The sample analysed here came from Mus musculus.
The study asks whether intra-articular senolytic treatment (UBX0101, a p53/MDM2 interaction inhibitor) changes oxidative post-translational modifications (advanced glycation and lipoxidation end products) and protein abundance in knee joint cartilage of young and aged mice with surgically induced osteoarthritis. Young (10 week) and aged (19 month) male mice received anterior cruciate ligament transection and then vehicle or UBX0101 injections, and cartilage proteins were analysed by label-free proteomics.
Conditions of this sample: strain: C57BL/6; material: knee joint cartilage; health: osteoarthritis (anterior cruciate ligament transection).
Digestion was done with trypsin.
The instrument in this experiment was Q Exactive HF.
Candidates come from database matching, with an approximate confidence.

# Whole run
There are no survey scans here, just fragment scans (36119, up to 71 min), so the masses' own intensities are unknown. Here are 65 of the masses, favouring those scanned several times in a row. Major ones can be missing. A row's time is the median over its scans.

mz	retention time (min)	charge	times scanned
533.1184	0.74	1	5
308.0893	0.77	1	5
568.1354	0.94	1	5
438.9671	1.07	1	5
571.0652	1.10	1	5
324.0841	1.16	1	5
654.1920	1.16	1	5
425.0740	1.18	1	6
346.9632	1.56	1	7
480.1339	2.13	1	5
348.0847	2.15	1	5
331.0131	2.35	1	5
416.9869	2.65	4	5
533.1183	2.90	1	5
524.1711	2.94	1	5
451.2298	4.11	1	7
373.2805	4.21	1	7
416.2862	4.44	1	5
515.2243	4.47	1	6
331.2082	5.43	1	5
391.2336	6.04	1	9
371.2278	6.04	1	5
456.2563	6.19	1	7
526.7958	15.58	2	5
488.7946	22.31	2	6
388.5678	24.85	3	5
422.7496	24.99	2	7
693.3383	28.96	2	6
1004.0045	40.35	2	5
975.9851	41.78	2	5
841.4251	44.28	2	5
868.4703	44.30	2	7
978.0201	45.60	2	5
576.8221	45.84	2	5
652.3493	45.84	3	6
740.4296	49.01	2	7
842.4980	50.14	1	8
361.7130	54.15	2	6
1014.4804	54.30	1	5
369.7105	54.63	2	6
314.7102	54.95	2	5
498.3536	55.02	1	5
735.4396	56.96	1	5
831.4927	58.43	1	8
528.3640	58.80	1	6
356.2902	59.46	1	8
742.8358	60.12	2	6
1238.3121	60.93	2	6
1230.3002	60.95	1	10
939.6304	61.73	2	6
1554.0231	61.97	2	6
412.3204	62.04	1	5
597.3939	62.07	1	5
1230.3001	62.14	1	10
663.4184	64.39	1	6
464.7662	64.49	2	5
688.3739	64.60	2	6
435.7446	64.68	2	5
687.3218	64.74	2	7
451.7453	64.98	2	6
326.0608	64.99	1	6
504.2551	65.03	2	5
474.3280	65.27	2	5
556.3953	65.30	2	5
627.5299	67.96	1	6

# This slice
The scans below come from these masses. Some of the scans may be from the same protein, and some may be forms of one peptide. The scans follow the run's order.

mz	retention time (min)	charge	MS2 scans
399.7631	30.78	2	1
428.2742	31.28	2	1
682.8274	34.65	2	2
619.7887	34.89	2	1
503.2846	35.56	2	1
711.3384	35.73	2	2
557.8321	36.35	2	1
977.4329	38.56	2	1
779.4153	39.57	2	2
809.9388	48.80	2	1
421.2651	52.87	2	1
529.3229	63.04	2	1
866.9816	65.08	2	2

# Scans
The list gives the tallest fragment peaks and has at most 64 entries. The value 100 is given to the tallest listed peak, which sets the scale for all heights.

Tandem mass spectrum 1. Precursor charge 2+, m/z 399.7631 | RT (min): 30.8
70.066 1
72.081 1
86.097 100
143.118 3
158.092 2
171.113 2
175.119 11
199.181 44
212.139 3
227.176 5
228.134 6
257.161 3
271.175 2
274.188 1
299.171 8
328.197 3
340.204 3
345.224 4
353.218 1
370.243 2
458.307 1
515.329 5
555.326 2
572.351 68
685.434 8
Hits: {"LLGGLAVR": "99%"}
Protein: Small ribosomal subunit protein uS3 (Rps3, P62908)
Matched peaks:
72.081	imm V
86.097	imm L/I
143.118	LG-CO internal
158.092	y(1)-NH3
171.113	LG internal
175.119	y(1)
199.181	a(2)
227.176	b(2)
228.134	LGG internal
257.161	y(2)-NH3
274.188	y(2)
299.171	GGLA internal
328.197	y(3)-NH3
345.224	y(3)
458.307	y(4)
515.329	y(5)
555.326	y(6)-NH3
572.351	y(6)
685.434	y(7)

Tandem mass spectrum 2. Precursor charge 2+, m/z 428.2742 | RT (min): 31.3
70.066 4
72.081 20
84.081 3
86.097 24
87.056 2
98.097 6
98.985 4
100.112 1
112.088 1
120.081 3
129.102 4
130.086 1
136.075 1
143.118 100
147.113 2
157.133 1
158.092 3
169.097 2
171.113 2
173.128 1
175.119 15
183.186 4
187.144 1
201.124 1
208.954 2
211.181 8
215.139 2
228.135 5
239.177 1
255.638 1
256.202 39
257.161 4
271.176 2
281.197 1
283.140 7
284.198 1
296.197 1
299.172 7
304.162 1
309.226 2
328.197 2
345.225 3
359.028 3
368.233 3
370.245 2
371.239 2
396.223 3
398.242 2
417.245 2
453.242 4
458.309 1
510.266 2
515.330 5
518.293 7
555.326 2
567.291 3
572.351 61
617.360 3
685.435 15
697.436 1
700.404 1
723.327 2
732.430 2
Compared with scan 1, the neutral mass is about 57.02 Da heavier. Shared peaks include scan 1's y(1), y(3), y(4), y(5), y(6) and y(7). Moved by the same mass: that scan's b(2) to 284.198.
Hits: {"[Carbamidomethyl]-LLGGLAVR": "90%"}
Protein: Small ribosomal subunit protein uS3 (Rps3, P62908)
Matched peaks:
72.081	imm V
86.097	imm L/I
112.088	imm R-NH3
143.118	a(1)
158.092	y(1)-NH3
171.113	b(1)
175.119	y(1)
228.135	LGG internal
256.202	a(2)
257.161	y(2)-NH3
284.198	b(2)
299.172	GGLA internal
328.197	y(3)-NH3
345.225	y(3)
370.245	a(4)
398.242	b(4)
458.309	y(4)
515.330	y(5)
555.326	y(6)-NH3
572.351	y(6)
685.435	y(7)

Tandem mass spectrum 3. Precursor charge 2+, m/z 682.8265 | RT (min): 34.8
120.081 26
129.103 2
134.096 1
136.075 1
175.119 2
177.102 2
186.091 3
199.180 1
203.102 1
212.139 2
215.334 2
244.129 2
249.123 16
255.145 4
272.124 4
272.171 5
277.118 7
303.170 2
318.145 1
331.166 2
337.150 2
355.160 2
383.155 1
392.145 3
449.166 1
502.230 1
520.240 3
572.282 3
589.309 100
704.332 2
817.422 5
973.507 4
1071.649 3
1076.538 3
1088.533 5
Hits: {"FEDGVLDPGYPR": "99%"}
Protein: Vitronectin (Vtn, P29788)
Matched peaks:
120.081	imm F
136.075	imm Y
175.119	y(1)
249.123	a(2)
255.145	y(2)-NH3
272.124	DGV internal
272.171	y(2)
277.118	b(2)
318.145	PGY internal
392.145	b(3)
449.166	b(4)
572.282	y(5)-NH3
589.309	y(5)
704.332	y(6)
817.422	y(7)
973.507	y(9)
1088.533	y(10)

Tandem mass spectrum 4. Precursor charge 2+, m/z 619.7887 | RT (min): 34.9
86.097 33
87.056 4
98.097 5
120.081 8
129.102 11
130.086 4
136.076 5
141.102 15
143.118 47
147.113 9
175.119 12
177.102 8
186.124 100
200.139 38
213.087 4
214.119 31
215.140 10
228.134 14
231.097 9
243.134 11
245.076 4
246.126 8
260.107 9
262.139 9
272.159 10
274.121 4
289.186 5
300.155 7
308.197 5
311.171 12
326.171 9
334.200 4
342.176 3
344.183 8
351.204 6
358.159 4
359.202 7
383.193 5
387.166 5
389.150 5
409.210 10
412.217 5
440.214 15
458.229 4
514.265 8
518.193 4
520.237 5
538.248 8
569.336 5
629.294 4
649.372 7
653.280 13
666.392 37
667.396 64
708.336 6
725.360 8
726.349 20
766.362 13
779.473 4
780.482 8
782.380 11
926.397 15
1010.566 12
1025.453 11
Hits: {"GGVVC[Carbamidomethyl]IDEFDK": "99%"}
Protein: DNA replication licensing factor MCM5 (Mcm5, P49718)
Matched peaks:
86.097	imm L/I
87.056	a(2)
120.081	imm F
129.102	y(1)-H2O
130.086	y(1)-NH3
147.113	y(1)
186.124	a(3)
214.119	b(3)
262.139	y(2)
358.159	IDE internal
389.150	C[Carbamidomethyl]ID internal
409.210	y(3)
518.193	C[Carbamidomethyl]IDE internal
520.237	y(4)-H2O
538.248	y(4)
653.280	y(5)
766.362	y(6)
926.397	y(7)
1025.453	y(8)

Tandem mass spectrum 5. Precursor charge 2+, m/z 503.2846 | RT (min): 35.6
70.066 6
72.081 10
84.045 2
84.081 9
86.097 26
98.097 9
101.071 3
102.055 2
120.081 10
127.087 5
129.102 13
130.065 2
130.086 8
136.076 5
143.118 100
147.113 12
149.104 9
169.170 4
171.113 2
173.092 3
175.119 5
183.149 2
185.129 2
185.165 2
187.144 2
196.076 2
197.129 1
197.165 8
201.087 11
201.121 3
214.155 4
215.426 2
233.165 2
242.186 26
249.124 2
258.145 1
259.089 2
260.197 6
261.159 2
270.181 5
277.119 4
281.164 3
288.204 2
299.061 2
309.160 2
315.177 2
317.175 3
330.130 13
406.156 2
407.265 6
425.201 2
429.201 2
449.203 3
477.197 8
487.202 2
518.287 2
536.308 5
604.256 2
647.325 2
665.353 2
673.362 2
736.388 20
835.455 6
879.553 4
Hits: {"[Carbamidomethyl]-IVAEEFLK": "90%"}
Protein: Actin-related protein 2/3 complex subunit 4 (Arpc4, P59999)
Matched peaks:
72.081	imm V
84.045	imm E-H2O
84.081	imm K-NH3
86.097	imm L/I
102.055	imm E
120.081	imm F
129.102	y(1)-H2O
130.086	y(1)-NH3
143.118	a(1)
147.113	y(1)
171.113	b(1)
173.092	AE-CO internal
201.087	AE internal
233.165	FL-CO internal
242.186	a(2)
249.124	EF-CO internal
260.197	y(2)
261.159	FL internal
270.181	b(2)
277.119	EF internal
330.130	AEE internal
407.265	y(3)
429.201	VAEE internal
477.197	AEEF internal
536.308	y(4)
665.353	y(5)
736.388	y(6)
835.455	y(7)

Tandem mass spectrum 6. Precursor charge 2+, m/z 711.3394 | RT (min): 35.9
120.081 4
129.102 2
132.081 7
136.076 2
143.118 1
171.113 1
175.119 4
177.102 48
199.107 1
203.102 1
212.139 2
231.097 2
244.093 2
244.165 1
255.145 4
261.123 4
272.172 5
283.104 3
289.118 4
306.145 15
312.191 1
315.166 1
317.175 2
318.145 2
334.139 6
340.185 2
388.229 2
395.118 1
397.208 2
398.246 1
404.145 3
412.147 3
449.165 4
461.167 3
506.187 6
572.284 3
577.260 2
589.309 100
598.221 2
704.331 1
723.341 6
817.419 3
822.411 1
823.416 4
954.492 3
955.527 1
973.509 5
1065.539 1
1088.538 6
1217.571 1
Relative to scan 3, this peptide measures about 57.03 Da heavier. The peaks in common include that scan's y(1), y(2), y(5), y(6), y(7), y(9) and y(10). Moved by the same mass: that scan's b(2) to 334.139, b(3) to 449.165, b(4) to 506.187.
Hits: {"[Carbamidomethyl]-FEDGVLDPGYPR": "90%"}
Protein: Vitronectin (Vtn, P29788)
Matched peaks:
120.081	imm F
136.076	imm Y
175.119	y(1)
177.102	a(1)
255.145	y(2)-NH3
261.123	YP internal
272.172	y(2)
306.145	a(2)
318.145	PGY internal
334.139	b(2)
449.165	b(3)
506.187	b(4)
572.284	y(5)-NH3
589.309	y(5)
704.331	y(6)
817.419	y(7)
973.509	y(9)
1088.538	y(10)
1217.571	y(11)

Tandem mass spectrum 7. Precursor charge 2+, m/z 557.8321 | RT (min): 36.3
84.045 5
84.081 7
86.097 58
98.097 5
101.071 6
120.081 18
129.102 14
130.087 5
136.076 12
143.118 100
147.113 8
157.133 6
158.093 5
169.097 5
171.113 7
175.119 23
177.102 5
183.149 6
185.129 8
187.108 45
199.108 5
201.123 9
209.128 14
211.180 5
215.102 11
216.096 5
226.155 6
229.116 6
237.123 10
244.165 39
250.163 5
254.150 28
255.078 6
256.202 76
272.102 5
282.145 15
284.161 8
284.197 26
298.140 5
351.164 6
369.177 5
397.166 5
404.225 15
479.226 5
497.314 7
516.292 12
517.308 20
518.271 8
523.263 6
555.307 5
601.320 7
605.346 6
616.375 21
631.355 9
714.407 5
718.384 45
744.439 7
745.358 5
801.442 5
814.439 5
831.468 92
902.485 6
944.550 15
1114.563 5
Hits: {"[Carbamidomethyl]-ILISLATGNR": "85%", "something else": "15%"}
Protein: Annexin A6 (Anxa6, P14824)
Matched peaks:
86.097	imm L/I
143.118	a(1)
157.133	LA-CO internal
158.093	y(1)-NH3
171.113	b(1)
175.119	y(1)
185.129	LA internal
201.123	IS internal
256.202	a(2)
284.197	b(2)
518.271	y(5)
631.355	y(6)
718.384	y(7)
814.439	y(8)-NH3
831.468	y(8)
944.550	y(9)

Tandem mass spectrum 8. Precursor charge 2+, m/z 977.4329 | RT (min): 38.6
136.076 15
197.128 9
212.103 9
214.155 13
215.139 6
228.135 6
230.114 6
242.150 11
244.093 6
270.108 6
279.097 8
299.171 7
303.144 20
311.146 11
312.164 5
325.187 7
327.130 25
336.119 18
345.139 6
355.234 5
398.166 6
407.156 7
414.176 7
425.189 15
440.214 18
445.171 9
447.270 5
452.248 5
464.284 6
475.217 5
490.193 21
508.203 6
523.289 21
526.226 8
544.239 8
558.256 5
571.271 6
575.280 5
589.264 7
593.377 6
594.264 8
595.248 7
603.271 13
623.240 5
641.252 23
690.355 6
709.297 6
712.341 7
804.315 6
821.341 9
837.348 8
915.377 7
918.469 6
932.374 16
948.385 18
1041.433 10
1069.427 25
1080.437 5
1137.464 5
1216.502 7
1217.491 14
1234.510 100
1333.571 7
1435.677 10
Hits: {"YDGATIVPGDQGADYQHF": "99%"}
Protein: Coactosin-like protein (Cotl1, Q9CQI6)
Matched peaks:
136.076	imm Y
197.128	VP internal
212.103	GAT-H2O internal
215.139	TI internal
230.114	GAT internal
244.093	DQ internal
270.108	PGD internal
279.097	b(2)
303.144	y(2)
336.119	b(3)
345.139	DGAT internal
398.166	PGDQ internal
407.156	b(4)
414.176	y(3)-NH3
490.193	b(5)-H2O
508.203	b(5)
526.226	PGDQGA internal
594.264	y(4)
603.271	b(6)-H2O
709.297	y(5)
837.348	y(7)
948.385	y(8)-NH3
1080.437	y(9)
1137.464	y(10)
1216.502	y(11)-H2O
1217.491	y(11)-NH3
1234.510	y(11)
1333.571	y(12)

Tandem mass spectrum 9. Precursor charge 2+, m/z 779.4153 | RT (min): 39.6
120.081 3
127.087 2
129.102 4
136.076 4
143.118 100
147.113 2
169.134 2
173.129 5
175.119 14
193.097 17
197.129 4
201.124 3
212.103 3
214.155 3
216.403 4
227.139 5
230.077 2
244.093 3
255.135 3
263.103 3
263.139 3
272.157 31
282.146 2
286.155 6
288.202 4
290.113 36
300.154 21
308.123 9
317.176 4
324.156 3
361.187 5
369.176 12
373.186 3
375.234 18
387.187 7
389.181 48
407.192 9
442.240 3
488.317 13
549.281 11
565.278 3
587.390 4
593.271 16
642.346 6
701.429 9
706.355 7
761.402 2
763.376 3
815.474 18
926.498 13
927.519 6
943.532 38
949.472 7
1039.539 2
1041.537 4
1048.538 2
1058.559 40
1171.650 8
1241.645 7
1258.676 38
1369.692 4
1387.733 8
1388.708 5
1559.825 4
Hits: {"[Carbamidomethyl]-LESLDQNNVLSIR": "75%", "something else": "25%"}
Protein: Olfactomedin-4 (Olfm4, Q3UZZ4), if the peptide is right
Matched peaks:
143.118	a(1)
173.129	SL-CO internal
175.119	y(1)
201.124	SL internal
244.093	DQ internal
272.157	a(2)
282.146	b(2)-H2O
288.202	y(2)
300.154	b(2)
369.176	b(3)-H2O
375.234	y(3)
387.187	b(3)
488.317	y(4)
587.390	y(5)
701.429	y(6)
815.474	y(7)
926.498	y(8)-NH3
943.532	y(8)
1041.537	y(9)-NH3
1058.559	y(9)
1171.650	y(10)
1241.645	y(11)-NH3
1258.676	y(11)
1369.692	y(12)-H2O
1387.733	y(12)

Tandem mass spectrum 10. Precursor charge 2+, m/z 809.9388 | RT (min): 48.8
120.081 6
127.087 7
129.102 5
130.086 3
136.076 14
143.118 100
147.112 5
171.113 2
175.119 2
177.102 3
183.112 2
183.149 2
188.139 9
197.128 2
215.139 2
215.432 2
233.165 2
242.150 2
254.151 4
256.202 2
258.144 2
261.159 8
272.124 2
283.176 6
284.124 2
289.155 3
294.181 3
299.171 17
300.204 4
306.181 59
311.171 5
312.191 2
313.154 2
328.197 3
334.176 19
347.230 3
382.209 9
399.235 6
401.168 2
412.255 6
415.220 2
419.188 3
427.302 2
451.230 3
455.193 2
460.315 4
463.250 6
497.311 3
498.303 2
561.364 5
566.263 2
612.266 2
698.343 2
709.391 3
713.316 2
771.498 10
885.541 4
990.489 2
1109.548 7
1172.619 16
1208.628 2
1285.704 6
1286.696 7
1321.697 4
Hits: {"[Carbamidomethyl]-IYIGDDNPLTLTVK": "90%"}
Protein: Integrin alpha-V (Itgav, P43406)
Matched peaks:
129.102	y(1)-H2O
130.086	y(1)-NH3
136.076	imm Y
143.118	a(1)
147.112	y(1)
171.113	b(1)
197.128	LT-H2O internal
215.139	LT internal
294.181	PLT-H2O internal
306.181	a(2)
312.191	PLT internal
334.176	b(2)
347.230	y(3)
401.168	IGDD internal
460.315	y(4)
561.364	y(5)
771.498	y(7)
885.541	y(8)
1172.619	y(11)
1285.704	y(12)

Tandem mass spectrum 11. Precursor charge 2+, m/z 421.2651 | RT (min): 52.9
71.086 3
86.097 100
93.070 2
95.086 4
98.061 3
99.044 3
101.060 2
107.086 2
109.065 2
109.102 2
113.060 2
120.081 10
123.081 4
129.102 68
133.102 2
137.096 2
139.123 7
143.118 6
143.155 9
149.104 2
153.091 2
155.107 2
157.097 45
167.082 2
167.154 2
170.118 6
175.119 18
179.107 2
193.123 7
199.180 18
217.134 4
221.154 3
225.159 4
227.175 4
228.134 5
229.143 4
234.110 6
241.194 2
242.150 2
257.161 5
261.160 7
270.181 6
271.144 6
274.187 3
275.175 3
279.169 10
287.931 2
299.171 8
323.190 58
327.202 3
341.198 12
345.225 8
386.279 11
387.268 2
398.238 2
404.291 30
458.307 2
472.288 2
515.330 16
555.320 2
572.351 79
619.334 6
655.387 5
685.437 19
Compared with scan 2, this peptide measures about 14.02 Da lighter. The peaks in common include scan 2's y(1), y(3), y(4), y(5), y(6) and y(7). Moved by the same mass: scan 2's b(1) to 157.097, b(2) to 270.181.
Hits: {"[Carbamyl]-LLGGLAVR": "90%"}
Protein: Small ribosomal subunit protein uS3 (Rps3, P62908)
Matched peaks:
86.097	imm L/I
129.102	a(1)
157.097	b(1)
175.119	y(1)
228.134	LGG internal
242.150	GLA internal
257.161	y(2)-NH3
270.181	b(2)
274.187	y(2)
299.171	GGLA internal
327.202	b(3)
345.225	y(3)
458.307	y(4)
515.330	y(5)
555.320	y(6)-NH3
572.351	y(6)
685.437	y(7)

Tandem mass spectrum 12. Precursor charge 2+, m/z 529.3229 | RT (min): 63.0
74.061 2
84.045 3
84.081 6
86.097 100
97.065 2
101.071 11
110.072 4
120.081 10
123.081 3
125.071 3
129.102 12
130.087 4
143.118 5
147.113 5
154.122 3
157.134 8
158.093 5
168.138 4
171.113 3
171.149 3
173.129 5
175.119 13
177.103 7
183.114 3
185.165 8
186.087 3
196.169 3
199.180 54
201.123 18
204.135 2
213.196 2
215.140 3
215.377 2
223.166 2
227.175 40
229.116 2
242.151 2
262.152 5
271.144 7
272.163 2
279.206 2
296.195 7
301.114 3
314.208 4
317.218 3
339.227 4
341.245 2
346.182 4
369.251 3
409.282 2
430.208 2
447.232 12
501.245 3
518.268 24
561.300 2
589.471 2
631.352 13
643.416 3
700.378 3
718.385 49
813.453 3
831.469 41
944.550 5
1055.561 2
Relative to scan 7, the neutral mass is about 57.02 Da lighter. Recurring here: scan 7's y(1), y(5), y(6), y(7), y(8) and y(9). Shifted by that mass: scan 7's b(2) to 227.175.
Hits: {"ILISLATGNR": "99%"}
Protein: Annexin A6 (Anxa6, P14824)
Matched peaks:
74.061	imm T
86.097	imm L/I
158.093	y(1)-NH3
173.129	IS-CO internal
175.119	y(1)
183.114	IS-H2O internal
199.180	a(2)
201.123	IS internal
227.175	b(2)
272.163	SLA internal
296.195	LIS-H2O internal
314.208	LIS internal
346.182	y(3)
409.282	b(4)-H2O
430.208	y(4)-NH3
447.232	y(4)
501.245	y(5)-NH3
518.268	y(5)
631.352	y(6)
700.378	y(7)-H2O
718.385	y(7)
813.453	y(8)-H2O
831.469	y(8)
944.550	y(9)

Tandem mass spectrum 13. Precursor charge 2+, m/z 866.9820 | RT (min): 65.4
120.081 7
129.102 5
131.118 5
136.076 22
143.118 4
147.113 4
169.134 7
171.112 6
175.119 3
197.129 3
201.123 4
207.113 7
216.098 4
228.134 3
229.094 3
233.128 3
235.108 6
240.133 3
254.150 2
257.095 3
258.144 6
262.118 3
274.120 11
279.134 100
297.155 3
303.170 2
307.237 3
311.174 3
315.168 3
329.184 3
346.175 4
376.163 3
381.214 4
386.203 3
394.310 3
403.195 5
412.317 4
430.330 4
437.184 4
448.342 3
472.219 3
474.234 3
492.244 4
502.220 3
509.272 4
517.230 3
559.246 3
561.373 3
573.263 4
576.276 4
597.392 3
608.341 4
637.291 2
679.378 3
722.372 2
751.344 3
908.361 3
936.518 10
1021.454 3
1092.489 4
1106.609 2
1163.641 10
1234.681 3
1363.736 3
Hits: {"VAISGAAGGLGSLAVQYAK": "95%"}
Protein: Alcohol dehydrogenase 1 (ADH1, P00330, Saccharomyces cerevisiae), a common contaminant
Matched peaks:
129.102	y(1)-H2O
136.076	imm Y
143.118	a(2)
147.113	y(1)
171.112	b(2)
201.123	y(2)-NH3
216.098	SGA internal
228.134	GGL internal
240.133	ISG-H2O internal
258.144	ISG internal
315.168	GLGS internal
329.184	AISG internal
381.214	y(3)
492.244	y(4)-NH3
509.272	y(4)
608.341	y(5)
679.378	y(6)
936.518	y(9)
1163.641	y(12)
1234.681	y(13)

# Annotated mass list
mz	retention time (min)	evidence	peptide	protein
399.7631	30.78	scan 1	LLGGLAVR	Rps3
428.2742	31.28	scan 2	[Carbamidomethyl]-LLGGLAVR	Rps3
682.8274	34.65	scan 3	FEDGVLDPGYPR	Vtn
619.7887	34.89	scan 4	GGVVC[Carbamidomethyl]IDEFDK	Mcm5
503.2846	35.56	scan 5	[Carbamidomethyl]-IVAEEFLK	Arpc4
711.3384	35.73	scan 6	[Carbamidomethyl]-FEDGVLDPGYPR	Vtn
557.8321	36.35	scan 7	[Carbamidomethyl]-ILISLATGNR	Anxa6
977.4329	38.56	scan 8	YDGATIVPGDQGADYQHF	Cotl1
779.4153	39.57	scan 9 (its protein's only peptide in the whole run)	[Carbamidomethyl]-LESLDQNNVLSIR (uncertain)	Olfm4, if the peptide is right (rests on one peptide)
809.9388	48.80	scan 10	[Carbamidomethyl]-IYIGDDNPLTLTVK	Itgav
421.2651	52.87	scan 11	[Carbamyl]-LLGGLAVR	Rps3
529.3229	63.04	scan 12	ILISLATGNR	Anxa6
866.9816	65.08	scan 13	VAISGAAGGLGSLAVQYAK	ADH1 of Saccharomyces cerevisiae, a contaminant